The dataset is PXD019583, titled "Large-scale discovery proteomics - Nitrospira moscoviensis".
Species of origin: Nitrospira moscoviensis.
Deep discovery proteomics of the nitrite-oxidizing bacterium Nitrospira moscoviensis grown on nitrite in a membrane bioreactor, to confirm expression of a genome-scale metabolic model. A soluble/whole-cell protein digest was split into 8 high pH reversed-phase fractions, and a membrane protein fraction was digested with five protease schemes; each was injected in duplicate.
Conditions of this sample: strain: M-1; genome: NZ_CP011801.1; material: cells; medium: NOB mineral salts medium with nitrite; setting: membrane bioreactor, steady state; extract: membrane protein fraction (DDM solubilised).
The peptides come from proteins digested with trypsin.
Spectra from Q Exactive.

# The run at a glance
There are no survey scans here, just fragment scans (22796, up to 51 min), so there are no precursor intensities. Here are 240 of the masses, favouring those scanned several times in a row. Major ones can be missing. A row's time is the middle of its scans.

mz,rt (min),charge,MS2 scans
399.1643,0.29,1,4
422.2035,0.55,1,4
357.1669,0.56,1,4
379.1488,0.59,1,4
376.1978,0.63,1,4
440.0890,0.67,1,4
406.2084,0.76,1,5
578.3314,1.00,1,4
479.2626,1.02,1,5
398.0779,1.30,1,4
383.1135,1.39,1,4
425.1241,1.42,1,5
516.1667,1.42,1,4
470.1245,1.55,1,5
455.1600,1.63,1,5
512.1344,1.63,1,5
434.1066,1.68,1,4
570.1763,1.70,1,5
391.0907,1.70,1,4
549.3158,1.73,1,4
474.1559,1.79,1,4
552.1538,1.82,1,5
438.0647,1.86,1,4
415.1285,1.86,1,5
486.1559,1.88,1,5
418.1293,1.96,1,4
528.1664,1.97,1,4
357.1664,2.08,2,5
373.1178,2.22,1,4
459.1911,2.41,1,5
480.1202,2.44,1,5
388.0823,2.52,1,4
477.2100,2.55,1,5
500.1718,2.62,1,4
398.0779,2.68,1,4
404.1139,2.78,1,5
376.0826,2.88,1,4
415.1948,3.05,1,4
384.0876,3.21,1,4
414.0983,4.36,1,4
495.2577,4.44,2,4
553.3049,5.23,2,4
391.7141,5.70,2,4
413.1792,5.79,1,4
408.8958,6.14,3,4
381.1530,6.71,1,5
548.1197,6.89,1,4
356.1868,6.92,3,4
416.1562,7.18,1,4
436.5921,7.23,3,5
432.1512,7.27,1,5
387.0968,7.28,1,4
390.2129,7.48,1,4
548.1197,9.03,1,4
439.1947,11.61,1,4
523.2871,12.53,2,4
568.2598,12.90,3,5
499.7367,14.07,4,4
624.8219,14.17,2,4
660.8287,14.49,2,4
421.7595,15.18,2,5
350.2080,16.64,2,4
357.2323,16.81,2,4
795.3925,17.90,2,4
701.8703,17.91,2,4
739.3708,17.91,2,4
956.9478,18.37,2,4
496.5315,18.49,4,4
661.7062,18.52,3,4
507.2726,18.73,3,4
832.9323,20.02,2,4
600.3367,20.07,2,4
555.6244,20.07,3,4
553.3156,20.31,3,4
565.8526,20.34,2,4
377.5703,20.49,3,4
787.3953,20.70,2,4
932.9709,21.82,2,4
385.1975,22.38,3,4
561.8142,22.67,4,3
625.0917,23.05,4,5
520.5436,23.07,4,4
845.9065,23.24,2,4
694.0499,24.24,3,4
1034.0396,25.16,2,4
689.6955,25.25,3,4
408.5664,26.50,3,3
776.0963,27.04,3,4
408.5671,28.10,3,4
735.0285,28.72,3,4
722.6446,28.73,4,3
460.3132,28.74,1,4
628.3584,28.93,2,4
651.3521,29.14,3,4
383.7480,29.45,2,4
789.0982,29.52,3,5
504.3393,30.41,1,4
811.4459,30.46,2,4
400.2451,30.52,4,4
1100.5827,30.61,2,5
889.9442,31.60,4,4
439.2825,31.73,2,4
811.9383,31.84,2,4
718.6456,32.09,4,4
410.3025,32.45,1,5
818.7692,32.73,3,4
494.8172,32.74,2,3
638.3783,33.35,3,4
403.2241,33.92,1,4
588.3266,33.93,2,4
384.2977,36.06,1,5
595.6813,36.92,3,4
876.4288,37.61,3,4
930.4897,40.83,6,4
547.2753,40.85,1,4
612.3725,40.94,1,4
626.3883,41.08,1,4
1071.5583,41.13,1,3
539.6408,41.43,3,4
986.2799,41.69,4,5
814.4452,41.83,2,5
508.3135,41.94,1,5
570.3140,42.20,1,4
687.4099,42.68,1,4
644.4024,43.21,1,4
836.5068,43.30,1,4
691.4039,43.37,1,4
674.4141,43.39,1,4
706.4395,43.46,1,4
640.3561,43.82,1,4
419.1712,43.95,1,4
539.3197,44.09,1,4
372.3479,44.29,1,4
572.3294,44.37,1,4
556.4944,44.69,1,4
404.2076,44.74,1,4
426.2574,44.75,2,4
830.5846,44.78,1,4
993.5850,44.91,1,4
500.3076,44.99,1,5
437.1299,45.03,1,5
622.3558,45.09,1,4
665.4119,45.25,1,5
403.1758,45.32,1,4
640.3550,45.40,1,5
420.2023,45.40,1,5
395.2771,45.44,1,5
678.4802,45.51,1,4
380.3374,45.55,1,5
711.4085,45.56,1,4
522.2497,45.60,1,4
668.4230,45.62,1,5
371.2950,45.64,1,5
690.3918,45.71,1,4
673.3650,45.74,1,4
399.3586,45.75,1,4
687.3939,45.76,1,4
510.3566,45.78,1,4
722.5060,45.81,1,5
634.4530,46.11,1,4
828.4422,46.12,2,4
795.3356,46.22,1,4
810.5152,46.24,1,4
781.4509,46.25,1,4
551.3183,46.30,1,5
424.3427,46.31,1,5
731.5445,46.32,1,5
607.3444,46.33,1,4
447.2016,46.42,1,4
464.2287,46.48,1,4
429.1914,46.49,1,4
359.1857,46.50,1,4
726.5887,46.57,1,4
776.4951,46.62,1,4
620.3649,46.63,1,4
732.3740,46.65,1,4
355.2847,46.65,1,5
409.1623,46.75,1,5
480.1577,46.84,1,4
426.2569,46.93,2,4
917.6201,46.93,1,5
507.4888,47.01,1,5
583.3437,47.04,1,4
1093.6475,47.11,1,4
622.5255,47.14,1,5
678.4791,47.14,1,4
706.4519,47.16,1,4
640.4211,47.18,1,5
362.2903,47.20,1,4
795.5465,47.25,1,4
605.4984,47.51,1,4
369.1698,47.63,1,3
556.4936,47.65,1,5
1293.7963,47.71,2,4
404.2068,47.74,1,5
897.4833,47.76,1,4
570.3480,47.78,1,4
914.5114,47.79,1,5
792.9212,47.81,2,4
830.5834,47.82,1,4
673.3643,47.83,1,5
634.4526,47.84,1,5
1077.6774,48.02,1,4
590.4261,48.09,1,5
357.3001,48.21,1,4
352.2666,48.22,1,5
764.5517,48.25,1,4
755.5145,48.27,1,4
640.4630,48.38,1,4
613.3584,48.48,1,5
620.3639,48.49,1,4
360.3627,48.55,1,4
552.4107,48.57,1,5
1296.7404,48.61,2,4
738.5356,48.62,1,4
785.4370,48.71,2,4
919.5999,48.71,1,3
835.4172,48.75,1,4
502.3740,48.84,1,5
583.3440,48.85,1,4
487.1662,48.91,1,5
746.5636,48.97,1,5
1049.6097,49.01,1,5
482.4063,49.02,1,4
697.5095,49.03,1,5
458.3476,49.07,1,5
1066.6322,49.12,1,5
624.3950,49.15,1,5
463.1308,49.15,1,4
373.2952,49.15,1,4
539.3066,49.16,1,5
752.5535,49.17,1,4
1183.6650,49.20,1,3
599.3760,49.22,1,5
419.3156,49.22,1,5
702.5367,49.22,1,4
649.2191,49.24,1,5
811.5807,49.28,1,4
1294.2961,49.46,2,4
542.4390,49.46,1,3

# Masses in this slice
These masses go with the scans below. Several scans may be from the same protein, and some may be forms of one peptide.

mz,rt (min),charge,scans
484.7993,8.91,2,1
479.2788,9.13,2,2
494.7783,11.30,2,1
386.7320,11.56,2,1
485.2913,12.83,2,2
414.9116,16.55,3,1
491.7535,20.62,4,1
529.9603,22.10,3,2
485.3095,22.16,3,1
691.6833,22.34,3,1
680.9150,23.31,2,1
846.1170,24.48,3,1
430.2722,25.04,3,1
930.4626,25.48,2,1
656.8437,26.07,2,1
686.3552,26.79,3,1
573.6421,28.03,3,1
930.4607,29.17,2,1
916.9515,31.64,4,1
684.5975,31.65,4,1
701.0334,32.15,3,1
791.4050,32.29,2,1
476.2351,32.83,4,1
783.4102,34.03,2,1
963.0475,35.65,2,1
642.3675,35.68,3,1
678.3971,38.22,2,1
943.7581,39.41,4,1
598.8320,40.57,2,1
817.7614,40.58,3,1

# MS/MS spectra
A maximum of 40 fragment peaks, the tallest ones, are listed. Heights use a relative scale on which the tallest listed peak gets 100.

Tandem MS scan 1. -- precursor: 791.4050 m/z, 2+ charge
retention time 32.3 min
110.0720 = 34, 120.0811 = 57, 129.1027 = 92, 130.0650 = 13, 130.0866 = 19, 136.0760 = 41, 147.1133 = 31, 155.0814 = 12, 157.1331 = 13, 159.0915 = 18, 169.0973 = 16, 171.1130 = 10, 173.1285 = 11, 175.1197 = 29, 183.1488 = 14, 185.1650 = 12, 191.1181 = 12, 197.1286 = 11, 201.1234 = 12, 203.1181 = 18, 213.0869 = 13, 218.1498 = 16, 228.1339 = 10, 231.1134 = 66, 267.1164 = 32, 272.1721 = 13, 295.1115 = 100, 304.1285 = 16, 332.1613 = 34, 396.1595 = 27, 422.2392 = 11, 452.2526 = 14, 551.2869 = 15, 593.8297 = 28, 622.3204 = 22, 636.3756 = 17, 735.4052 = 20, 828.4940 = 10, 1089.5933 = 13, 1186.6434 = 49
Ions assigned: y1 +K = 147.11; y2 +A = 218.15; y4 +SF = 452.25; y6 +AI = 636.38; y10 = 1089.59; y11 +P = 1186.64; y11++ = 593.83; b2 +M(+15.99)F = 295.11; b3 +T = 396.16; y1-H2O = 129.10; y1-NH3 = 130.09; y2-NH3 = 201.12; b2-CH4SO = 231.11; b3-CH4SO = 332.16; a2 = 267.12; internal-NL = 228.13; internal-PPNL = 422.24; internal-PPNLE = 551.29; internal-PPNLEA = 622.32; imm F = 120.08
Matches:
- M(+15.99)FTPPNLEAISFAK 99%
From: Putative TonB-dependent siderophore receptor (NITMOv2_3447, A0A0K2GG49)

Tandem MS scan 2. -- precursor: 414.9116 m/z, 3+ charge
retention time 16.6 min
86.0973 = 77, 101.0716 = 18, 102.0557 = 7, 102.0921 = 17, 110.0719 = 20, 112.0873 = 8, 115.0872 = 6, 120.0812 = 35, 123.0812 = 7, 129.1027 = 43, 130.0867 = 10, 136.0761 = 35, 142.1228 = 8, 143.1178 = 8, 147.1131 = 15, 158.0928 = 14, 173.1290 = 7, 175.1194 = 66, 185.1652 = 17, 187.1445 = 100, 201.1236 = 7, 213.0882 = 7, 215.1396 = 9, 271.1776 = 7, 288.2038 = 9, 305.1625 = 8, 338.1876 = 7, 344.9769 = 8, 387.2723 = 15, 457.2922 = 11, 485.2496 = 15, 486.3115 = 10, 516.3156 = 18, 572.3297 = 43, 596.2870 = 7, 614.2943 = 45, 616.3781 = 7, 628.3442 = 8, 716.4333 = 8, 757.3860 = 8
Ions assigned: y1 +R = 175.12; y2 +L = 288.20; y3 +V = 387.27; y4 +E = 516.32; y6 +TV = 716.43; y10++ = 572.33; b6 = 628.34; y1-NH3 = 158.09; y2-NH3 = 271.18; a2 = 129.10; internal-VT-CO = 173.13; internal-VT = 201.12; imm L/I = 86.10; imm E = 102.06; imm R-NH3 = 112.09
Matches:
- VGDRVTVEVLR 99%
From: Peptidase S1C, HtrA family (NITMOv2_0799, A0A0K2G8P6)

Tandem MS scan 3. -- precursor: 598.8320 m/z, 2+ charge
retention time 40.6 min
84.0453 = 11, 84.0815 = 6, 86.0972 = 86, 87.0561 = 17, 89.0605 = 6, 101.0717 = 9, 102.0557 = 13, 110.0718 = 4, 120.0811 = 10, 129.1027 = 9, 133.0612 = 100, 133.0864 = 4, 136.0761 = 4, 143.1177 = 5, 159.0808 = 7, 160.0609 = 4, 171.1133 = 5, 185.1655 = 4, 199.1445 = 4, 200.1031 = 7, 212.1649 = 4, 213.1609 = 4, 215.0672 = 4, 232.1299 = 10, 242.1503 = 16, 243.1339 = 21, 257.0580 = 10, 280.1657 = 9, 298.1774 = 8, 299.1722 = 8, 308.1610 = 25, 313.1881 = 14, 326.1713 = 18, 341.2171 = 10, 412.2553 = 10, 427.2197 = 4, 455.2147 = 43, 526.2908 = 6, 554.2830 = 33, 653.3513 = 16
Ions assigned: y1 +N = 133.06; y2 +V = 232.13; b3 +(-17.03)-QTI = 326.17; b4 +E = 455.21; b5 +V = 554.28; b6 +V = 653.35; b3-H2O = 308.16; a1 = 84.05; a3 = 298.18; a4 = 427.22; a5 = 526.29; internal-AV-CO = 143.12; internal-AV = 171.11; internal-VL-CO = 185.17; internal-VV = 199.14; internal-QA = 200.10; internal-VL = 213.16; internal-LQ = 242.15; internal-IE = 243.13; internal-QAV = 299.17; internal-LQA = 313.19; internal-VLQ = 341.22; internal-VLQA = 412.26; imm L/I = 86.10; imm N = 87.06; imm Q = 101.07; imm E = 102.06
Matches:
- (-17.03)-QTIEVVLQAVN 99%
From: Peptidase S1C, HtrA family (NITMOv2_0799, A0A0K2G8P6)

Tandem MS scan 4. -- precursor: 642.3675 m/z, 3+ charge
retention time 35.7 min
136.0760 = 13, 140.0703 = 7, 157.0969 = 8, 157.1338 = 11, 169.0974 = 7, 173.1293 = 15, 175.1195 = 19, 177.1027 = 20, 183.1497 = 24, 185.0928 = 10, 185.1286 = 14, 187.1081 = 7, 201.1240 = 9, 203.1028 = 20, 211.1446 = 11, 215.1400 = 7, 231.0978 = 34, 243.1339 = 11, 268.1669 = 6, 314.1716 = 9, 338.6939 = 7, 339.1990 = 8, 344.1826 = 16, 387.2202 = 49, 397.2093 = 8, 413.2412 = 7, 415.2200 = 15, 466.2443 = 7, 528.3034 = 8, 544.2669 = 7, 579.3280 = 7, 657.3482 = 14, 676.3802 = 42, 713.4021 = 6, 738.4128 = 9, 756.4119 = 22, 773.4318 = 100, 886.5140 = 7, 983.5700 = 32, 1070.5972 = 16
Ions assigned: y1 +R = 175.12; y3 +QY = 466.24; y4 +L = 579.33; y5 +P = 676.38; y5++ = 338.69; y6 +P = 773.43; y6++ = 387.22; y7 +L = 886.51; y8 +P = 983.57; y9 +S = 1070.60; b2 +TE = 231.10; b3 +L = 344.18; b4 +A = 415.22; b5 +I = 528.30; b6 +E = 657.35; b7 +V = 756.41; b4-H2O = 397.21; b7-H2O = 738.41; a2 = 203.10; internal-SP-CO = 157.10; internal-LA-CO = 157.13; internal-VS-H2O = 169.10; internal-PL-CO = 183.15; internal-SP = 185.09; internal-LA = 185.13; internal-VS = 187.11; internal-PL = 211.14; internal-EL-CO = 215.14; internal-EL = 243.13; internal-ELA = 314.17; internal-AIEV = 413.24; imm Y = 136.08
Matches:
- TELAIEVVSPLPPLQYR 99%
From: Putative TonB-dependent siderophore receptor (NITMOv2_3447, A0A0K2GG49)

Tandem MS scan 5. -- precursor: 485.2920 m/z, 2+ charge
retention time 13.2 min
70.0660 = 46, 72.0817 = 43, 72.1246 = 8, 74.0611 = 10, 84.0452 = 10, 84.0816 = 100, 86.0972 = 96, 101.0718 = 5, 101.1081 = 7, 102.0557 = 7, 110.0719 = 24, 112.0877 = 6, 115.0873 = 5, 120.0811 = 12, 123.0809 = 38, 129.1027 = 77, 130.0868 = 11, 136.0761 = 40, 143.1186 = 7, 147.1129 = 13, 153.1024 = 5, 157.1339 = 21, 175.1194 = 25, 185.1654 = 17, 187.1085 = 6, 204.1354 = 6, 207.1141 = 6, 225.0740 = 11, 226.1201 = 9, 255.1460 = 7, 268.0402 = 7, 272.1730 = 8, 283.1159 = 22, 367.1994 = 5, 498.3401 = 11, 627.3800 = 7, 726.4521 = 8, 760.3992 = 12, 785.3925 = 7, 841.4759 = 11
Ions assigned: y1 +R = 175.12; y2 +P = 272.17; y4 +LL = 498.34; y5 +E = 627.38; y6 +V = 726.45; y7 +D = 841.48; y2-NH3 = 255.15; b2-H2O = 226.12; a1 = 101.11; imm P = 70.07; imm V = 72.08; imm E-H2O = 84.05; imm K-NH3 = 84.08; imm L/I = 86.10; imm E = 102.06; imm R-NH3 = 112.09
Matches:
- KDVELLPR 99%
From: Putative TonB-dependent siderophore receptor (NITMOv2_3447, A0A0K2GG49)

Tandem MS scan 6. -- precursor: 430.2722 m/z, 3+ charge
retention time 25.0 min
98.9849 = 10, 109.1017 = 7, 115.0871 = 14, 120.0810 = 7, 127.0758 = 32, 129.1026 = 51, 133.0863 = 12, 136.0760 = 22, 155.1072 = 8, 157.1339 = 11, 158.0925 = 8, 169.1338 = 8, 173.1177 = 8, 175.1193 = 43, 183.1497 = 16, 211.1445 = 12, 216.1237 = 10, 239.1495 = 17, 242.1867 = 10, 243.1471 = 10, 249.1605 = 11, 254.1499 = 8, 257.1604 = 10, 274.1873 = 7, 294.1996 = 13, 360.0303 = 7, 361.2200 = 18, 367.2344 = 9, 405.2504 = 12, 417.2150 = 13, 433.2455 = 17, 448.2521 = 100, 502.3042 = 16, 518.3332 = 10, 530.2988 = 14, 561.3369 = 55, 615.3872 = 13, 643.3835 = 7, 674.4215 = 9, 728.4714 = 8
Ions assigned: y1 +R = 175.12; y2 +V = 274.19; y3 +S = 361.22; y4 +S = 448.25; y5 +L = 561.34; y6 +L = 674.42; b2 +LK = 242.19; b3 +Y = 405.25; b4 +I = 518.33; b5 +P = 615.39; b6 +L = 728.47; y1-NH3 = 158.09; y2-NH3 = 257.16; internal-IP-CO = 183.15; internal-IP = 211.14; internal-KYIP = 502.30; imm Y = 136.08
Matches:
- LKYIPLLSSVR 98%
From: Cell shape-determining protein MreC (NITMOv2_0869, A0A0K2G8W5)

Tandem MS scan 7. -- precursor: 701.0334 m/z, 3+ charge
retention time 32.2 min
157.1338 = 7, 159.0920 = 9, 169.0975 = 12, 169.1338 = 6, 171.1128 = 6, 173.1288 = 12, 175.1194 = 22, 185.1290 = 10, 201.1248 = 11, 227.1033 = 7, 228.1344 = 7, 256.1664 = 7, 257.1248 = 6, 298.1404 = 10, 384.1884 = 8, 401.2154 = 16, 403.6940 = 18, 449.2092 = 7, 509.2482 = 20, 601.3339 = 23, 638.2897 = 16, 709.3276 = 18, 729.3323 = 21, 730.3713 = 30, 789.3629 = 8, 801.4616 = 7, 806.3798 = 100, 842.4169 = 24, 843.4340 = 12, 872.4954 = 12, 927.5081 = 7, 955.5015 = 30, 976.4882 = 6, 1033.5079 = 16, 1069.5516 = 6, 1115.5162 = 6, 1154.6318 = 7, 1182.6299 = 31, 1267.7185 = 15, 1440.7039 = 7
Ions assigned: y1 +R = 175.12; y4 +YGN = 509.25; y5 +E = 638.29; y6 +A = 709.33; y7 +P = 806.38; y7++ = 403.69; y9 +GL = 976.49; y10 +G = 1033.51; b6 = 729.33; b7 +I = 842.42; b8 +L = 955.50; b11 +LGG = 1182.63; a8 = 927.51; a11 = 1154.63; internal-PA = 169.10; internal-LG = 171.11; internal-LGG = 228.13; internal-PAE = 298.14; imm W = 159.09
Matches:
- AWERADILLGGLPAEYGNR 99%
From: Putative TonB-dependent siderophore receptor (NITMOv2_3447, A0A0K2GG49)

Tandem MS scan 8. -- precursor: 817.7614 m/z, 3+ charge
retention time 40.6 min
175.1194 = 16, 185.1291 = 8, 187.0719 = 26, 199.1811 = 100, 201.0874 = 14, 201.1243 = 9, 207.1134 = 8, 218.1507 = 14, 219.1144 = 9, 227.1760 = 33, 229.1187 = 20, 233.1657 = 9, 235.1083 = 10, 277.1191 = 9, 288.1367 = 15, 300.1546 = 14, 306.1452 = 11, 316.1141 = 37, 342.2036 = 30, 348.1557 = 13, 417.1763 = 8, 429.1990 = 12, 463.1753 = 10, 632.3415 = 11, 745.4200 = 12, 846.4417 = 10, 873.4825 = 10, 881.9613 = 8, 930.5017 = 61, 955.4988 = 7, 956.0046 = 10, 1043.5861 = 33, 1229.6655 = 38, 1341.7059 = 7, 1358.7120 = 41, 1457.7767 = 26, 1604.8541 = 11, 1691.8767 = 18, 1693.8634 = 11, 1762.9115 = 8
Ions assigned: y2 +AK = 218.15; y5 +REE = 632.34; y6 +L = 745.42; y7 +Q = 873.48; y8 +G = 930.50; y9 +L = 1043.59; y10 +W = 1229.67; y11 +E = 1358.71; y12 +V = 1457.78; y13 +F = 1604.85; y14 +S = 1691.88; y14++ = 846.44; y15 +A = 1762.91; y15++ = 881.96; y16++ +F = 955.50; b2 +IL = 227.18; b3 +D = 342.20; y2-NH3 = 201.12; a2 = 199.18; internal-DA = 187.07; internal-AE = 201.09; internal-SF-CO = 207.11; internal-FA = 219.11; internal-LD = 229.12; internal-SF = 235.11; internal-EF = 277.12; internal-FAS-H2O = 288.14; internal-LDA = 300.15; internal-FAS = 306.15; internal-DAE = 316.11; internal-AEF = 348.16; internal-LDAE = 429.20; y16++ 13C = 956.00
Matches:
- ILDAEFASFVEWLGQLREEAK 99%
From: precorrin-2 dehydrogenase (NITMOv2_1745, A0A0K2GB39)

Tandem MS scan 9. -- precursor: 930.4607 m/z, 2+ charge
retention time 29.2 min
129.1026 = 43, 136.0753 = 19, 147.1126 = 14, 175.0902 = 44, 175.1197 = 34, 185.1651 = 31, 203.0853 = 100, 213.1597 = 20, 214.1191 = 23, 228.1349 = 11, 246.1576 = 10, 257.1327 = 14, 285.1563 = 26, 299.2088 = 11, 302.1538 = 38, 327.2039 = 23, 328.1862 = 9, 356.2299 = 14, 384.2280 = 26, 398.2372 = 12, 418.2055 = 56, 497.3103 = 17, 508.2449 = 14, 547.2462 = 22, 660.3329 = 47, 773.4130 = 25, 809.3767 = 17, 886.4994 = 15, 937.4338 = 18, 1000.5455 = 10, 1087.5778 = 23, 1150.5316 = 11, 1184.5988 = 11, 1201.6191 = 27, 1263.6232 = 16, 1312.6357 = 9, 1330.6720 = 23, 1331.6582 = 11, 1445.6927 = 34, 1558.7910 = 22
Ions assigned: y1 +R = 175.12; y4 +GGE = 418.21; y5 +E = 547.25; y6 +L = 660.33; y7 +I = 773.41; y8 +L = 886.50; y9 +N = 1000.55; y10 +S = 1087.58; y11 +N = 1201.62; y12 +E = 1330.67; y13 +D = 1445.69; b2 +AM = 203.09; b3 +V = 302.15; y11-NH3 = 1184.60; a2 = 175.09; internal-NL = 228.13; internal-VLD = 328.19
Matches:
- AMVLDENSNLILEGGER 99%
From: Peptidase C14 caspase domain-containing protein (NITMOv2_3684, A0A0K2GGK9)
Probably co-isolated: IVGGVAVINVGAATETEMK (2+, m/z 930.00): y1 = 147.11; b2 = 213.16; b4 = 327.20; b6 = 497.31; y4 = 508.24; y7 = 809.38; y9 = 937.43; y12 = 1263.62

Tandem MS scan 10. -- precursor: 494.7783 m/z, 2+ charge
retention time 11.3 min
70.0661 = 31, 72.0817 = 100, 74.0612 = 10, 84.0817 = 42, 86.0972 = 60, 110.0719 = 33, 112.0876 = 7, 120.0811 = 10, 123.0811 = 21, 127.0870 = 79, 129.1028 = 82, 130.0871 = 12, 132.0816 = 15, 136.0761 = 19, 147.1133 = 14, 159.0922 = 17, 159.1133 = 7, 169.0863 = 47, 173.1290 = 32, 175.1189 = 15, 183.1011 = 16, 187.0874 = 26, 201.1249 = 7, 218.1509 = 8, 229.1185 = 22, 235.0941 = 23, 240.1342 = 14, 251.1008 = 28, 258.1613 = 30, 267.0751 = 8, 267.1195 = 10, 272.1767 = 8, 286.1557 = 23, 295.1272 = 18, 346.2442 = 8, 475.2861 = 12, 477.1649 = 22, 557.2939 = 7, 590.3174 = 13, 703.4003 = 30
Ions assigned: y1 +K = 147.11; y2 +A = 218.15; y3 +K = 346.24; y4 +E = 475.29; y5 +D = 590.32; y6 +L = 703.40; b2 +VW = 286.16; y1-H2O = 129.10; y1-NH3 = 130.09; y2-NH3 = 201.12; a2 = 258.16; imm V = 72.08; imm K-NH3 = 84.08; imm L/I = 86.10; imm W = 159.09
Matches:
- VWLDEKAK 99%
From: precorrin-2 dehydrogenase (NITMOv2_1745, A0A0K2GB39)

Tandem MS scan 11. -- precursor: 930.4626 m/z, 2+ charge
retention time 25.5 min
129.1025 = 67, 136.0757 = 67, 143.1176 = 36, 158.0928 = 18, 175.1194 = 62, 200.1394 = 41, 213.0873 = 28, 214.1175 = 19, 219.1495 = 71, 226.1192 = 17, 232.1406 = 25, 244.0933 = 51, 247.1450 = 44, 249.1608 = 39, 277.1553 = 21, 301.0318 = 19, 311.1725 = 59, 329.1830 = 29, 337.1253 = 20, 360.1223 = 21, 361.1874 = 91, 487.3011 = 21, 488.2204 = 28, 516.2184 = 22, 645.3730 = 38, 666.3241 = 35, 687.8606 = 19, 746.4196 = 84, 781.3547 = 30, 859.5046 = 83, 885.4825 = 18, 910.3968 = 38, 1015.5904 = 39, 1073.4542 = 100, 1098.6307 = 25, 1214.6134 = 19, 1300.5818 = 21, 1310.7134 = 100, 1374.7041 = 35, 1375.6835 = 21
Ions assigned: y1 +R = 175.12; y2 +G = 232.14; y5 +GVV = 487.30; y7 +SA = 645.37; y8 +T = 746.42; y9 +I = 859.50; y11 +GV = 1015.59; y14 +PDM(+15.99) = 1374.70; y14++ = 687.86; b3 +ADG = 244.09; y1-NH3 = 158.09; y12-CH4SO = 1098.63; y14-CH4SO = 1310.71; internal-PDM(+15.99) = 360.12
Matches:
- ADGIEPDM(+15.99)GVITSAGVVGR 99%
From: Cell shape-determining protein MreC (NITMOv2_0869, A0A0K2G8W5)

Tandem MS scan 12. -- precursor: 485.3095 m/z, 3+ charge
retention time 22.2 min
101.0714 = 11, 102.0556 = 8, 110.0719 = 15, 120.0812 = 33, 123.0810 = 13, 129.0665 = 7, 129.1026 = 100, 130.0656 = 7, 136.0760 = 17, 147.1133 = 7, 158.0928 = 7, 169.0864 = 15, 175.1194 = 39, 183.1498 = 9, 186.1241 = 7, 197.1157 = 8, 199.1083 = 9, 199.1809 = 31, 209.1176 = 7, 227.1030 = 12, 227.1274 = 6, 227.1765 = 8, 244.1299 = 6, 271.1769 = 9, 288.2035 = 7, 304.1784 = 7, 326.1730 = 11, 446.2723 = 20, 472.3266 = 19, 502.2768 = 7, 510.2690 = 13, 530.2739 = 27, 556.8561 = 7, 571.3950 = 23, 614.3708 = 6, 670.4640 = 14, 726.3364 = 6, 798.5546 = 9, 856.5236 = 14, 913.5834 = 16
Ions assigned: y1 +R = 175.12; y2 +I = 288.20; y4 +AL = 472.33; y5 +V = 571.40; y6 +V = 670.46; y7 +K = 798.55; y8 +D = 913.58; y10++ +AK = 556.86; y11++ +D = 614.37; b2 +IL = 227.18; y1-NH3 = 158.09; y2-NH3 = 271.18; a2 = 199.18
Matches:
- ILDAKDKVVALIR 99%
From: C-methyltransferase (NITMOv2_3502, A0A0K2GGB2)

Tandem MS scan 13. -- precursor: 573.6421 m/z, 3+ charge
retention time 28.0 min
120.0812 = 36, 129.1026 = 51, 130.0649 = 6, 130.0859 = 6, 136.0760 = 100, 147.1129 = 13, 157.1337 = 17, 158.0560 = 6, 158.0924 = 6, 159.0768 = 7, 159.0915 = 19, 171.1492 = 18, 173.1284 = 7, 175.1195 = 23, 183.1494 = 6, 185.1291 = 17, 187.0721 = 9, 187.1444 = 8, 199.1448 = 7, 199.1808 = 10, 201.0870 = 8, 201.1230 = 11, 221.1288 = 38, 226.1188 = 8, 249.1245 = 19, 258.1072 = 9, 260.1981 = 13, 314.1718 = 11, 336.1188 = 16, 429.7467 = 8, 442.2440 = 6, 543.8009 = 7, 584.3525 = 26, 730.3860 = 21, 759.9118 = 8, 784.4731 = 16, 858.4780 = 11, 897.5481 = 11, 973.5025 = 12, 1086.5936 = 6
Ions assigned: y1 +R = 175.12; y7 = 730.39; y8 +K = 858.48; y8++ = 429.75; y9 +D = 973.50; y10 +L = 1086.59; y10++ = 543.80; b3 +DGY = 336.12; y1-NH3 = 158.09; imm Y = 136.08
Matches:
- DGYLAILDKGNEAAIR 90%
From: Putative Outer membrane chaperone Skp (NITMOv2_3538, A0A0K2GG53)

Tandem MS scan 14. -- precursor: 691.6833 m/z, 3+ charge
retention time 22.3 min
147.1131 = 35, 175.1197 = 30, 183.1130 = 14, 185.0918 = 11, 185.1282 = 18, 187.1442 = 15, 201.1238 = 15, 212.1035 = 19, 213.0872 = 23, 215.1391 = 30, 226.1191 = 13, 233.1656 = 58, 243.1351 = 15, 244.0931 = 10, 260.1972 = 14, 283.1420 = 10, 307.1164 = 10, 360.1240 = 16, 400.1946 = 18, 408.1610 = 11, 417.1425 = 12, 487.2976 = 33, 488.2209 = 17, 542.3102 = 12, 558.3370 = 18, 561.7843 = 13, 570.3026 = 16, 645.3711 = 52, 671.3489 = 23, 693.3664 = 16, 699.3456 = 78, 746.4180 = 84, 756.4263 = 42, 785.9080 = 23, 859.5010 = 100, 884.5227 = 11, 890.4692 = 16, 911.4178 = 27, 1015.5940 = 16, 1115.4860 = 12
Relative to scan 11, this peptide measures about 213.12 Da heavier. Recurring here: that scan's y1, y5, y7, y8, y9 and y11.
Ions assigned: y1 +R = 175.12; y5 = 487.30; y6 +A = 558.34; y7 +S = 645.37; y8 +T = 746.42; y9 +I = 859.50; y11 +GV = 1015.59; b4 = 400.19; b6 +GI = 570.30; b7 +E = 699.35; b9 +PD = 911.42; b11 +M(+15.99)G = 1115.49; a6 = 542.31; a7 = 671.35; internal-PD-CO = 185.09; internal-IT-CO = 187.14; internal-PD = 213.09; internal-IT = 215.14; internal-IE = 243.14; internal-ADG = 244.09; internal-PDM(+15.99) = 360.12; internal-PDM(+15.99)G = 417.14
Matches:
- GRADGIEPDM(+15.99)GVITSAGVVGR 90%
From: Cell shape-determining protein MreC (NITMOv2_0869, A0A0K2G8W5)

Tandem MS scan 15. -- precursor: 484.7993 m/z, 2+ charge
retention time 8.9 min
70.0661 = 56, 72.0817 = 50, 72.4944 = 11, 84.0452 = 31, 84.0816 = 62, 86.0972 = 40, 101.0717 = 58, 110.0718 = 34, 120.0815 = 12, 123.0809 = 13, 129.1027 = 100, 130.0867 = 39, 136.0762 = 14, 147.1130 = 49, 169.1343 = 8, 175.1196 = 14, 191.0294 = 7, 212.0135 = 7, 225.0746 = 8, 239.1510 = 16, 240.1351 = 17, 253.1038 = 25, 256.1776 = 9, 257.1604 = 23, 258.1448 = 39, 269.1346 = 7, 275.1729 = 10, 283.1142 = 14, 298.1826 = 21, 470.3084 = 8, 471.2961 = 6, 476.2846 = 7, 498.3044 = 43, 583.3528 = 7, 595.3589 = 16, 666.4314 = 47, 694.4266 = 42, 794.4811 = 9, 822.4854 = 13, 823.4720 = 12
Ions assigned: y1 +K = 147.11; y2 +Q = 275.17; y4 +PV = 471.30; b2 +VR = 256.18; b4 +LE = 498.30; b5 +P = 595.36; b5++ = 298.18; b6 +V = 694.43; b7 +Q = 822.49; y1-H2O = 129.10; y1-NH3 = 130.09; y2-H2O = 257.16; y2-NH3 = 258.14; b2-NH3 = 239.15; a4 = 470.31; a6 = 666.43; prec-NH3++ = 476.28; imm P = 70.07; imm V = 72.08; imm E-H2O = 84.05; imm K-NH3 = 84.08; imm L/I = 86.10; imm Q = 101.07
Matches:
- VRLEPVQK 99%
From: Peptidase C14 caspase domain-containing protein (NITMOv2_3684, A0A0K2GGK9)

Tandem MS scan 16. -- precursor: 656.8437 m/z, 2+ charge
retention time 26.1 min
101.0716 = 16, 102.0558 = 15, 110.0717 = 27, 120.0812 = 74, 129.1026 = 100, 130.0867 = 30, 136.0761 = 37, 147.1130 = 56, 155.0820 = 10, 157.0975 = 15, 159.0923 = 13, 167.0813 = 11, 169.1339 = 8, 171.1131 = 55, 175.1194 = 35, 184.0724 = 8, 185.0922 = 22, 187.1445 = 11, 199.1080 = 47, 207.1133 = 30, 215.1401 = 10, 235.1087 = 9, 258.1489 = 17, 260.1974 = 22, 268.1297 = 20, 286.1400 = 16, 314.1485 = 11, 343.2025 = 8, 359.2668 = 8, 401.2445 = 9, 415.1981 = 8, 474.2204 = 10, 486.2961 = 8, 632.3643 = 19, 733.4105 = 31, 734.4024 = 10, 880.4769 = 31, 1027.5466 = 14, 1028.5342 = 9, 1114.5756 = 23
Ions assigned: y1 +K = 147.11; y2 +I = 260.20; y3 +V = 359.27; y6 +GSE = 632.36; y7 +T = 733.41; y8 +F = 880.48; y9 +F = 1027.55; y10 +S = 1114.58; b2 +TP = 199.11; b3 +S = 286.14; y1-H2O = 129.10; y1-NH3 = 130.09; b3-H2O = 268.13; b4-H2O = 415.20; a2 = 171.11; internal-PS-CO = 157.10; internal-PS-H2O = 167.08; internal-PS = 185.09; internal-SF-CO = 207.11; internal-SF = 235.11; imm E = 102.06; imm F = 120.08
Matches:
- TPSFFTGSEVIK 99%
From: Pyruvate:ferredoxin oxidoreductase alpha subunit (porA, A0A0K2G8Q9)

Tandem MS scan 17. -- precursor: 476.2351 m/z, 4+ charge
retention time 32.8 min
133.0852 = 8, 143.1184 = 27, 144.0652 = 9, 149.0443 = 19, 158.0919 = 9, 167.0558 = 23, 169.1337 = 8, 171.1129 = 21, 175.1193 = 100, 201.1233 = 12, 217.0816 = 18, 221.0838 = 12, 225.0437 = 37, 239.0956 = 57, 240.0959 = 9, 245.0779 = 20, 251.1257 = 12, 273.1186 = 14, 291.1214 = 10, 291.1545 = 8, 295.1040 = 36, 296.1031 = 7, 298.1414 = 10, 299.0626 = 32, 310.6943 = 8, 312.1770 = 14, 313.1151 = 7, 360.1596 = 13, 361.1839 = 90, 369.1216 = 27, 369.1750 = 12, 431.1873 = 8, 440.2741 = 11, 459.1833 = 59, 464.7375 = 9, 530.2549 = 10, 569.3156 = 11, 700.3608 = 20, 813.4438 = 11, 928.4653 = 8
Ions assigned: y1 +R = 175.12; y2 +H = 312.18; y3 +K = 440.27; y4 +E = 569.32; y5 +M = 700.36; y6 +I = 813.44; y7 +D = 928.47; y7++ = 464.74; y8++ +M = 530.25; b2 +AV = 171.11; y1-NH3 = 158.09; b4-H2O = 369.18; a2 = 143.12; internal-LMD = 360.16
Matches:
- AVDTVDELMDIMEKHR 99%
From: Peptidase S1C, HtrA family (NITMOv2_0799, A0A0K2G8P6)

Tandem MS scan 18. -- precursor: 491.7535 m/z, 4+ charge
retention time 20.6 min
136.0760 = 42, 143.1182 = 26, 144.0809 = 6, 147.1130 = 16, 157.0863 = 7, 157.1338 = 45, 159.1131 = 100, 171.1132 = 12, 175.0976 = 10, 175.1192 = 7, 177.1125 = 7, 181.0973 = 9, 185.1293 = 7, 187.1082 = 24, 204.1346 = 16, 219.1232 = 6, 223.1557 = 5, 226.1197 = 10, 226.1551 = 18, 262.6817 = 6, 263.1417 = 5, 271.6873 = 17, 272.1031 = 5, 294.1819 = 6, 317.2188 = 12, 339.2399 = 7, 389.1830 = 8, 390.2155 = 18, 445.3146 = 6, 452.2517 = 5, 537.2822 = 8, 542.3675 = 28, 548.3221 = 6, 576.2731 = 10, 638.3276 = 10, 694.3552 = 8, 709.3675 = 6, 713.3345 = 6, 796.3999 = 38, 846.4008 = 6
Ions assigned: y1 +R = 175.12; y5 = 576.27; y6 +H = 713.33; b2 +GI = 171.11; a2 = 143.12
Matches:
- GIEPPTLGHSIFHGQSER picked at isotope +2 60%
From: Putative TonB-dependent siderophore receptor (NITMOv2_3447, A0A0K2GG49), if the peptide is right

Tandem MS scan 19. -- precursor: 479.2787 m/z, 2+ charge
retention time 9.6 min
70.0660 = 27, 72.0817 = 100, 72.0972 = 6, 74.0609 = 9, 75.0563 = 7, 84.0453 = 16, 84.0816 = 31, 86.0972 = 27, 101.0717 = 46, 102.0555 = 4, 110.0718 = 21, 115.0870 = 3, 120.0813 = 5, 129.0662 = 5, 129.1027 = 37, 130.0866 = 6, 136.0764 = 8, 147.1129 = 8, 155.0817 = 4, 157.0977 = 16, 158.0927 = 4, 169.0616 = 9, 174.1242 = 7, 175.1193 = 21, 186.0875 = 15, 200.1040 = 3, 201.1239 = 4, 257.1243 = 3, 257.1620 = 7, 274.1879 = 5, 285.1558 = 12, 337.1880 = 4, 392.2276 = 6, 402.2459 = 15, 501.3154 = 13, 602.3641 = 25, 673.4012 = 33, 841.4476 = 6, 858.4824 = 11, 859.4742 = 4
Ions assigned: y1 +R = 175.12; y2 +V = 274.19; y3 +Q = 402.25; y4 +V = 501.32; y5 +T = 602.36; y6 +A = 673.40; y8 +GQ = 858.48; b2 +VG = 157.10; b3 +Q = 285.16; y1-NH3 = 158.09; y7-H2O++ = 392.23; y8-NH3 = 841.45; a2 = 129.10; a3 = 257.16; internal-GQ = 186.09; internal-QA = 200.10; internal-TV = 201.12; internal-GQA = 257.12; imm V = 72.08; imm T = 74.06; imm Q-NH3 = 84.05; imm Q = 101.07
Matches:
- VGQATVQVR 99%
From: Putative TonB-dependent siderophore receptor (NITMOv2_3447, A0A0K2GG49)

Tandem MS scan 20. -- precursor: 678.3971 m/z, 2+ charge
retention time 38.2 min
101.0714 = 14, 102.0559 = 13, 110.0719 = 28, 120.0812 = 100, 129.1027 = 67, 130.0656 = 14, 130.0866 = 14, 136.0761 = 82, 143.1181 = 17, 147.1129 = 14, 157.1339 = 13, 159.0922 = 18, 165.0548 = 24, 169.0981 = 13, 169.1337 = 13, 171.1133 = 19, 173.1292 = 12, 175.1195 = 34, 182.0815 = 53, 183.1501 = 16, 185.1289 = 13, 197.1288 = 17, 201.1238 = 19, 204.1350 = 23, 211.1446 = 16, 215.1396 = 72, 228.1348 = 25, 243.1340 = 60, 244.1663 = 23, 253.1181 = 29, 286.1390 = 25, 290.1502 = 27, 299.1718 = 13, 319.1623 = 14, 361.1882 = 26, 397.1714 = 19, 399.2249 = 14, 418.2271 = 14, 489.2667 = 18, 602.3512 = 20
Ions assigned: y1 +K = 147.11; y2 +G = 204.14; y3 +D = 319.16; y4 +V = 418.23; y5 +A = 489.27; y6 +L = 602.35; b2 +IE = 243.13; y1-H2O = 129.10; y1-NH3 = 130.09; a2 = 215.14; internal-LGD = 286.14; internal-LGDI = 399.22; imm E = 102.06
Matches:
- IELGDIILAVDGK 99%
From: Peptidase S1C, HtrA family (NITMOv2_0799, A0A0K2G8P6)

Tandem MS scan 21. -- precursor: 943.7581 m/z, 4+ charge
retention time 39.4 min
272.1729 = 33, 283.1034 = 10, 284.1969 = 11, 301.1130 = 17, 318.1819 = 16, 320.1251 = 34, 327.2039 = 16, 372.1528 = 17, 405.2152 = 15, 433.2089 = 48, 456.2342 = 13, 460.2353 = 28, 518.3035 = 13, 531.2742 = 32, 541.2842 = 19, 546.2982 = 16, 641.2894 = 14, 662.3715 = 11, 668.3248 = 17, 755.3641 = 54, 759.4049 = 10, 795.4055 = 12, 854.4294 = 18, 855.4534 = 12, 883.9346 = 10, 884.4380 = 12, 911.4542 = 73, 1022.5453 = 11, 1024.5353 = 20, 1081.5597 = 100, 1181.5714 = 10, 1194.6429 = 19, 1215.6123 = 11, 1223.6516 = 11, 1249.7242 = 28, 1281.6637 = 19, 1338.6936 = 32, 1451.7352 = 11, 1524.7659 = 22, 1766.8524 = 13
Ions assigned: y2 +PR = 272.17; y4 +GM = 460.24; y5 +A = 531.27; y6 +H = 668.32; y7 +S = 755.36; y8 +V = 854.43; y9 +G = 911.45; y9++ = 456.23; y10 +L = 1024.54; y11 +G = 1081.56; y11++ = 541.28; y12 +I = 1194.64; y13 +S = 1281.66; y14 +G = 1338.69; y16 +GE = 1524.77; y18 +NQ = 1766.85; y18++ = 883.93; internal-LLG = 284.20; internal-LGF = 318.18; internal-GFD = 320.13; internal-IVN = 327.20; internal-QGEG = 372.15; internal-LGFD = 433.21; y18++ 13C = 884.44
Matches:
- LLLGFDIVNLLDQKYFINQGEGSIGLGVSHAGMPR 90%
From: Putative TonB-dependent siderophore receptor (NITMOv2_3447, A0A0K2GG49)

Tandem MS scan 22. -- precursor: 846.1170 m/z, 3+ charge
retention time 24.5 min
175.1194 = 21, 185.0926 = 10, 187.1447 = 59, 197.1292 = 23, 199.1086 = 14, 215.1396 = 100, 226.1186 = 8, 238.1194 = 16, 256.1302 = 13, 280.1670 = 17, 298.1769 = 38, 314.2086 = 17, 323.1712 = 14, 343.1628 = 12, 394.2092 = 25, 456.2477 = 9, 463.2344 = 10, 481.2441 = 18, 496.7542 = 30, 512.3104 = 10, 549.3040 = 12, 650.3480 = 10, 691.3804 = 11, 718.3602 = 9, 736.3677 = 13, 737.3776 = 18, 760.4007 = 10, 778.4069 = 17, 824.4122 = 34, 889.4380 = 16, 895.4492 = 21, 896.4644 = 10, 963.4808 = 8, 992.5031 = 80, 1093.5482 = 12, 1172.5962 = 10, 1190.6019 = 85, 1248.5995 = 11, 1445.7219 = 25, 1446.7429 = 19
Ions assigned: y1 +R = 175.12; y5 = 549.30; y6 +T = 650.35; y7 +S = 737.38; y8 +S = 824.41; y9 +A = 895.45; y10 +P = 992.50; y10++ = 496.75; y11 +T = 1093.55; y12 +P = 1190.60; y15 +PSA = 1445.72; y21++ = 963.48; b2 +TL = 215.14; b3 +V = 314.21; y12-H2O = 1172.60; b2-H2O = 197.13; a2 = 187.14; internal-SP = 185.09; internal-TP = 199.11; internal-GPA = 226.12; internal-TPG-H2O = 238.12; internal-TPG = 256.13; internal-PVT-H2O = 280.17; internal-PVT = 298.18; internal-PGPA = 323.17; internal-ASPS = 343.16; internal-PGPAA = 394.21; internal-PGPAAS = 481.24
Matches:
- TLVPVTPGPAASPSAPTPASSTSSSLR 99%
From: Peptidase C14 caspase domain-containing protein (NITMOv2_3684, A0A0K2GGK9)

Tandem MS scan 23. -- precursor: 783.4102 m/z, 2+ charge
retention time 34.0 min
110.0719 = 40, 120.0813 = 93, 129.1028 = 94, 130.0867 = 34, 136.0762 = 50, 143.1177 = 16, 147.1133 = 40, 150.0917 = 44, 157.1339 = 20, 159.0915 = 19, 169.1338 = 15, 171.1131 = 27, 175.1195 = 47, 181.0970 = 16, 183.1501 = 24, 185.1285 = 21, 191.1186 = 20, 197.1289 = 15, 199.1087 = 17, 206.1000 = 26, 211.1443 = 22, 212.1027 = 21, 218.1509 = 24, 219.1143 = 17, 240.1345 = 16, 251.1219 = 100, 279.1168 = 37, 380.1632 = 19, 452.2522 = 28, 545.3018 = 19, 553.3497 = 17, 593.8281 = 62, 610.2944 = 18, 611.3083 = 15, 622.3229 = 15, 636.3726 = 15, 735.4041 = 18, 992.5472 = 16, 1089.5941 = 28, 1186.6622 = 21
Against scan 1, this peptide measures about 15.99 Da lighter. Recurring here: scan 1's y1, y2, y4, y6, y10, y11 and y11++. Moved by the same mass: scan 1's b2 to 279.12, b3 to 380.16.
Ions assigned: y1 +K = 147.11; y2 +A = 218.15; y4 +SF = 452.25; y6 +AI = 636.37; y9 +NLE = 992.55; y10 +P = 1089.59; y10++ = 545.30; y11 +P = 1186.66; y11++ = 593.83; b2 +MF = 279.12; b3 +T = 380.16; y1-H2O = 129.10; y1-NH3 = 130.09; a2 = 251.12; internal-AI-CO = 157.13; internal-TP-CO = 171.11; internal-TP-H2O = 181.10; internal-AI = 185.13; internal-FA-CO = 191.12; internal-TP = 199.11; internal-PN = 212.10; internal-FA = 219.11; internal-PPNLEA = 622.32; imm F = 120.08
Matches:
- MFTPPNLEAISFAK 99%
From: Putative TonB-dependent siderophore receptor (NITMOv2_3447, A0A0K2GG49)

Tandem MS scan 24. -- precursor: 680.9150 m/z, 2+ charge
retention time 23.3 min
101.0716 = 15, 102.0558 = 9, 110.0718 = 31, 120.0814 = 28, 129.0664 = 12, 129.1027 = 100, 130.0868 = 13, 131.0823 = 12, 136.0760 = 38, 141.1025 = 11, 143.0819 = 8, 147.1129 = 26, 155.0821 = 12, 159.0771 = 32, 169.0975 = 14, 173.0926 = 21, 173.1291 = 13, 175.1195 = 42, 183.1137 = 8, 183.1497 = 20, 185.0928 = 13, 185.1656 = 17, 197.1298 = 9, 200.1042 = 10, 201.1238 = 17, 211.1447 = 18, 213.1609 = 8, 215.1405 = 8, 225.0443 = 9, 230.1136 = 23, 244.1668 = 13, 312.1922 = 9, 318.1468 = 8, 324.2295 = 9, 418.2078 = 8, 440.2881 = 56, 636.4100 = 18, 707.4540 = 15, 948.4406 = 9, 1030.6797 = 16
Ions assigned: y1 +K = 147.11; y4 +PPV = 440.29; y6 +PV = 636.41; y7 +A = 707.45; y10 +PLL = 1030.68; b2 +SA = 159.08; b3 +A = 230.11; y1-H2O = 129.10; y1-NH3 = 130.09; a2 = 131.08; internal-TPL = 312.19; internal-PLL = 324.23
Matches:
- SAATPLLAPVPPVK 99%
From: TonB protein (NITMOv2_3698, A0A0K2GGK2)

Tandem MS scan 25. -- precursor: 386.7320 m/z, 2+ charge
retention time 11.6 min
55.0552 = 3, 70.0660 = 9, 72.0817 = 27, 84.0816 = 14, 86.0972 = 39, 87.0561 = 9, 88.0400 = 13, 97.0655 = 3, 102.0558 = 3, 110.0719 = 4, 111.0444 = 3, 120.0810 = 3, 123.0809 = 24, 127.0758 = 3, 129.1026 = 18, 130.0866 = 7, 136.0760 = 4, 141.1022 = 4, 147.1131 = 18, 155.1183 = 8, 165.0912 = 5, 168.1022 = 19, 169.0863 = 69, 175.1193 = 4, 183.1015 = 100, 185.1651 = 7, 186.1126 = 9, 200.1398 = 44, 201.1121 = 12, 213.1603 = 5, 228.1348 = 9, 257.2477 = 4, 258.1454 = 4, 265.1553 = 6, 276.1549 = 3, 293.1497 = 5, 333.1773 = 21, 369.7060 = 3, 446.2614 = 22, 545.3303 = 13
Ions assigned: y1 +K = 147.11; y3 +AD = 333.18; y4 +L = 446.26; y5 +V = 545.33; b2 +VQ = 228.13; y1-H2O = 129.10; y1-NH3 = 130.09; a2 = 200.14; imm V = 72.08; imm K-NH3 = 84.08; imm L/I = 86.10; imm D = 88.04
Matches:
- VQVLADK 95%
From: TPM domain-containing protein (NITMOv2_4638, A0A0K2GJI0)

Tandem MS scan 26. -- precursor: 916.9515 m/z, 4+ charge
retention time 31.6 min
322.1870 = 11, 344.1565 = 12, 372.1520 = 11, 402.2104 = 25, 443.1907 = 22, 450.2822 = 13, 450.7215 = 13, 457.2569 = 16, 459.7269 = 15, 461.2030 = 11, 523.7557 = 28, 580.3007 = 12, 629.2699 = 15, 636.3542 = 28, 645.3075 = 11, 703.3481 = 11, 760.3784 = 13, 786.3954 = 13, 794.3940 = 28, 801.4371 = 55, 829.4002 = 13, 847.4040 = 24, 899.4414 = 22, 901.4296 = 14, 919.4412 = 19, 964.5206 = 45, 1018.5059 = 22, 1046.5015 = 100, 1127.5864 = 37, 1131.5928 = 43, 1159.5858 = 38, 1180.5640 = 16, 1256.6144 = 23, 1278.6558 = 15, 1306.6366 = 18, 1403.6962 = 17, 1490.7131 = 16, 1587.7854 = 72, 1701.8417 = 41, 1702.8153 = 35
Ions assigned: y2 +FR = 322.19; y3 +K = 450.28; y5 +GE = 636.35; y9 = 964.52; y10 +Y = 1127.59; y11 +E = 1256.61; y12 +F = 1403.70; y13 +S = 1490.71; y14 +P = 1587.79; y14++ = 794.39; y15 +N = 1701.84; b4 = 402.21; b7 +PGF = 703.35; b8 +G = 760.38; b9 +S = 847.40; b10++ +A = 459.73; b11 +Q = 1046.50; b11++ = 523.76; b12 +I = 1159.59; b12++ = 580.30; b13 +F = 1306.64; y16-NH3++ = 899.44; b9-H2O = 829.40; b10-NH3 = 901.43; b10-H2O++ = 450.72; b13-NH3++ = 645.31; a11 = 1018.51; a12 = 1131.59; a13 = 1278.66; internal-NQT = 344.16; internal-PSFE = 461.20
Matches:
- SGTRPGFGSAQIFGGSNQTINPSFEYGGTIGEKFR 99%
From: Putative TonB-dependent siderophore receptor (NITMOv2_3447, A0A0K2GG49)

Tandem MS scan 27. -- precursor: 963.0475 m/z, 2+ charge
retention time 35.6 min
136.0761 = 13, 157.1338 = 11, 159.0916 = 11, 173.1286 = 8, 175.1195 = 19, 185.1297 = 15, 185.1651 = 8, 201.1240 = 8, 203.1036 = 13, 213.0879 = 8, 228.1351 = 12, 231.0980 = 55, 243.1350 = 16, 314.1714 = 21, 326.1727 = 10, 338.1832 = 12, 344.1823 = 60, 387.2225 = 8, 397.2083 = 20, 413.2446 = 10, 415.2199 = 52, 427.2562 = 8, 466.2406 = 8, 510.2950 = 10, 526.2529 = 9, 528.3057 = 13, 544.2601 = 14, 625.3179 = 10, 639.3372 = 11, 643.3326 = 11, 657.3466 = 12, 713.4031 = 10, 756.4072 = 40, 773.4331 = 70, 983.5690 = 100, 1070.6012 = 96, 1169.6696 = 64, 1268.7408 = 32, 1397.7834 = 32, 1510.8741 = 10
Same neutral mass as scan 4, in a different charge state and at about the same time. Shared peaks include that scan's b4, b5, b6, y1, y3, y6, y8 and y9.
Ions assigned: y1 +R = 175.12; y2 +Y = 338.18; y3 +Q = 466.24; y6 +PPL = 773.43; y8 +PL = 983.57; y9 +S = 1070.60; y10 +V = 1169.67; y11 +V = 1268.74; y12 +E = 1397.78; y13 +I = 1510.87; b2 +TE = 231.10; b3 +L = 344.18; b4 +A = 415.22; b5 +I = 528.31; b6 +E = 657.35; b2-H2O = 213.09; b3-H2O = 326.17; b4-H2O = 397.21; b5-H2O = 510.30; b6-H2O = 639.34; a2 = 203.10; a4 = 387.22; internal-LA-CO = 157.13; internal-LA = 185.13; internal-EL = 243.14; internal-ELA = 314.17; internal-ELAI = 427.26; imm Y = 136.08
Matches:
- TELAIEVVSPLPPLQYR 99%
From: Putative TonB-dependent siderophore receptor (NITMOv2_3447, A0A0K2GG49)

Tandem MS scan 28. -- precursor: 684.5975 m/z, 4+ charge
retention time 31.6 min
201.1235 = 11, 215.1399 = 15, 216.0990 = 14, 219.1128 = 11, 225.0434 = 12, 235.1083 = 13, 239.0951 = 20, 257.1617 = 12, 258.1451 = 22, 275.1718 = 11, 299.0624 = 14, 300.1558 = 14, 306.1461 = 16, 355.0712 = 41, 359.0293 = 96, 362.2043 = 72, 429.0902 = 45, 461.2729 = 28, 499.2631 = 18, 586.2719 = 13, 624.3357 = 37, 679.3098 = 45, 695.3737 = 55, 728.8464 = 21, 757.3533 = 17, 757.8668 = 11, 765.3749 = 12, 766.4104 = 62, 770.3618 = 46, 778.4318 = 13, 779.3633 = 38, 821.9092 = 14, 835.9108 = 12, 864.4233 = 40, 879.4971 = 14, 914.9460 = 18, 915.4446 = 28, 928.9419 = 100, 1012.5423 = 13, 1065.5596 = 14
Ions assigned: y2 +QK = 275.17; y3 +S = 362.20; y4 +V = 461.27; y5 +Y = 624.34; y6 +A = 695.37; y7 +A = 766.41; y8 +L = 879.50; y10 +GE = 1065.56; b5 = 499.26; b11++ = 586.27; b13++ +GE = 679.31; b14++ +V = 728.85; b15++ +T = 779.36; b16++ +L = 835.91; b17++ +G = 864.42; b18++ +E = 928.94; y2-H2O = 257.16; y2-NH3 = 258.15; b15-H2O++ = 770.36; internal-VT = 201.12; internal-TL = 215.14; internal-TN = 216.10; internal-AY = 235.11; internal-LGE = 300.16; internal-AAY = 306.15
Matches:
- GLRGDADTNRDGEVTLGELAAYVSQK 99%
From: Peptidase C14 caspase domain-containing protein (NITMOv2_3684, A0A0K2GGK9)

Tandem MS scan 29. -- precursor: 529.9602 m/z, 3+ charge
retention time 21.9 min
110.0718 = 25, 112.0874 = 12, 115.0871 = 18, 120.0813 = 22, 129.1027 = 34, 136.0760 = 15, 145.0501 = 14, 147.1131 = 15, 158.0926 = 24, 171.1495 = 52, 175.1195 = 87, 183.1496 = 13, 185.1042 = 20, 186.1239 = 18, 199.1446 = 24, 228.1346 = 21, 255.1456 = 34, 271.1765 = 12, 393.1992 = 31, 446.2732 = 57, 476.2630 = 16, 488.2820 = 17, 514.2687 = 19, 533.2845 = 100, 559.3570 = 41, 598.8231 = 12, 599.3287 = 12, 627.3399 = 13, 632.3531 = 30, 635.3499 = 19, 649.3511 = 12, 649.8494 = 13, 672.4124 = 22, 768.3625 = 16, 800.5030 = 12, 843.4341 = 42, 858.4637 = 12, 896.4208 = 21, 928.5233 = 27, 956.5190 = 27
Ions assigned: y1 +R = 175.12; y4 +GFP = 476.26; y5 +G = 533.28; y6 +V = 632.35; b9 = 843.43; b10 +L = 956.52; y1-NH3 = 158.09; y2-NH3 = 255.15; b14-H2O++ = 649.85; a10 = 928.52; imm R-NH3 = 112.09; imm F = 120.08
Matches:
- AGDRVVTSGLVGGFPR 90%
From: Cell shape-determining protein MreC (NITMOv2_0869, A0A0K2G8W5)

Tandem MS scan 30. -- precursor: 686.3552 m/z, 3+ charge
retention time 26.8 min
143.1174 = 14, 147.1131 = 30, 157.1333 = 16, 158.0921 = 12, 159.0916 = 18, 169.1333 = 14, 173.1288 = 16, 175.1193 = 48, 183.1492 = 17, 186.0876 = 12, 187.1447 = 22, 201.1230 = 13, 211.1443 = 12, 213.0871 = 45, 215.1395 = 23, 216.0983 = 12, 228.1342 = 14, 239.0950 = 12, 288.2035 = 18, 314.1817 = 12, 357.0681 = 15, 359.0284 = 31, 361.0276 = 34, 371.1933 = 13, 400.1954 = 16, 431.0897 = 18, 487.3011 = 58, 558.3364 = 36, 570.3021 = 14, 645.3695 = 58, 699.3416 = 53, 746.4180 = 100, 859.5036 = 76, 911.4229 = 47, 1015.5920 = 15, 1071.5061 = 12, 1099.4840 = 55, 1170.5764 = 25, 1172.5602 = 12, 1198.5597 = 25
Compared with scan 14, the neutral mass is about 15.98 Da lighter. Recurring here: that scan's b9, y1, y5, y6, y7, y8, y9 and y11. Moved by the same mass: that scan's b11 to 1099.48.
Ions assigned: y1 +R = 175.12; y5 = 487.30; y6 +A = 558.34; y7 +S = 645.37; y8 +T = 746.42; y9 +I = 859.50; y11 +GV = 1015.59; b4 = 400.20; b6 +GI = 570.30; b7 +E = 699.34; b9 +PD = 911.42; b11 +MG = 1099.48; b12 +V = 1198.56; y1-NH3 = 158.09; y3-NH3 = 314.18; internal-IT-CO = 187.14; internal-PD = 213.09; internal-IT = 215.14; internal-SAG = 216.10; internal-AGV = 228.13
Matches:
- GRADGIEPDMGVITSAGVVGR 99%
From: Cell shape-determining protein MreC (NITMOv2_0869, A0A0K2G8W5)

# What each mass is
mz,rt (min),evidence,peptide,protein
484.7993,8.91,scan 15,VRLEPVQK,Peptidase C14 caspase domain-containing protein (A0A0K2GGK9)
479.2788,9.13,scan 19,VGQATVQVR,Putative TonB-dependent siderophore receptor (A0A0K2GG49)
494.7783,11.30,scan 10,VWLDEKAK,precorrin-2 dehydrogenase (A0A0K2GB39)
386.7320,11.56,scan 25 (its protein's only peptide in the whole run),VQVLADK,TPM domain-containing protein (A0A0K2GJI0) (rests on one peptide)
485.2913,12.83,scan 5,KDVELLPR,Putative TonB-dependent siderophore receptor (A0A0K2GG49)
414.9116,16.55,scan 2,VGDRVTVEVLR,"Peptidase S1C, HtrA family (A0A0K2G8P6)"
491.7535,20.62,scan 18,GIEPPTLGHSIFHGQSER picked at isotope +2 (uncertain),"Putative TonB-dependent siderophore receptor (A0A0K2GG49), if the peptide is right"
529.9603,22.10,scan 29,AGDRVVTSGLVGGFPR,Cell shape-determining protein MreC (A0A0K2G8W5)
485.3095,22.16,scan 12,ILDAKDKVVALIR,C-methyltransferase (A0A0K2GGB2)
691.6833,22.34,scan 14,GRADGIEPDM(+15.99)GVITSAGVVGR,Cell shape-determining protein MreC (A0A0K2G8W5)
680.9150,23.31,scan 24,SAATPLLAPVPPVK,TonB protein (A0A0K2GGK2)
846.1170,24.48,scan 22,TLVPVTPGPAASPSAPTPASSTSSSLR,Peptidase C14 caspase domain-containing protein (A0A0K2GGK9)
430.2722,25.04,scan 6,LKYIPLLSSVR,Cell shape-determining protein MreC (A0A0K2G8W5)
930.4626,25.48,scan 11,ADGIEPDM(+15.99)GVITSAGVVGR,Cell shape-determining protein MreC (A0A0K2G8W5)
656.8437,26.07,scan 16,TPSFFTGSEVIK,porA
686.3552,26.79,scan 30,GRADGIEPDMGVITSAGVVGR,Cell shape-determining protein MreC (A0A0K2G8W5)
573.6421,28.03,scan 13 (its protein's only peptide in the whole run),DGYLAILDKGNEAAIR,Putative Outer membrane chaperone Skp (A0A0K2GG53) (rests on one peptide)
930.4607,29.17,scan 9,AMVLDENSNLILEGGER,Peptidase C14 caspase domain-containing protein (A0A0K2GGK9)
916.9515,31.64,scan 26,SGTRPGFGSAQIFGGSNQTINPSFEYGGTIGEKFR,Putative TonB-dependent siderophore receptor (A0A0K2GG49)
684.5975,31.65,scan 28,GLRGDADTNRDGEVTLGELAAYVSQK,Peptidase C14 caspase domain-containing protein (A0A0K2GGK9)
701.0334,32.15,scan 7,AWERADILLGGLPAEYGNR,Putative TonB-dependent siderophore receptor (A0A0K2GG49)
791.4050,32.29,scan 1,M(+15.99)FTPPNLEAISFAK,Putative TonB-dependent siderophore receptor (A0A0K2GG49)
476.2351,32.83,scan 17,AVDTVDELMDIMEKHR,"Peptidase S1C, HtrA family (A0A0K2G8P6)"
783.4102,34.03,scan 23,MFTPPNLEAISFAK,Putative TonB-dependent siderophore receptor (A0A0K2GG49)
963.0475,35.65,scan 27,TELAIEVVSPLPPLQYR,Putative TonB-dependent siderophore receptor (A0A0K2GG49)
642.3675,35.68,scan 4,TELAIEVVSPLPPLQYR,Putative TonB-dependent siderophore receptor (A0A0K2GG49)
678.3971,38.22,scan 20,IELGDIILAVDGK,"Peptidase S1C, HtrA family (A0A0K2G8P6)"
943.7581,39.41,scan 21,LLLGFDIVNLLDQKYFINQGEGSIGLGVSHAGMPR,Putative TonB-dependent siderophore receptor (A0A0K2GG49)
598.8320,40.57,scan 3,(-17.03)-QTIEVVLQAVN,"Peptidase S1C, HtrA family (A0A0K2G8P6)"
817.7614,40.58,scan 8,ILDAEFASFVEWLGQLREEAK,precorrin-2 dehydrogenase (A0A0K2GB39)

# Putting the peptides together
- Scans 1, 4, 5, 7, 19, 21, 23, 26 and 27: 7 peptides of Putative TonB-dependent siderophore receptor (NITMOv2_3447, A0A0K2GG49). These scans cover residues 53-61, 123-139, 150-157, 215-233, 244-278, 552-565 and 763-797 of its 807 residues. Scan 18 may belong here too.
- Scans 2, 3, 17 and 20: 4 peptides of Peptidase S1C, HtrA family (NITMOv2_0799, A0A0K2G8P6). These scans cover residues 318-357 and 362-372 of its 372 residues.
- Scans 6, 11, 14, 29 and 30: 4 peptides of Cell shape-determining protein MreC (NITMOv2_0869, A0A0K2G8W5). These scans cover residues 143-163 and 207-233 of its 292 residues.
- Scans 8 and 10: 2 peptides of precorrin-2 dehydrogenase (NITMOv2_1745, A0A0K2GB39). These scans cover residues 150-170 and 201-208 of its 217 residues.
- Scans 9, 15, 22 and 28: 4 peptides of Peptidase C14 caspase domain-containing protein (NITMOv2_3684, A0A0K2GGK9). These scans cover residues 165-172, 220-246, 249-265 and 561-586 of its 630 residues.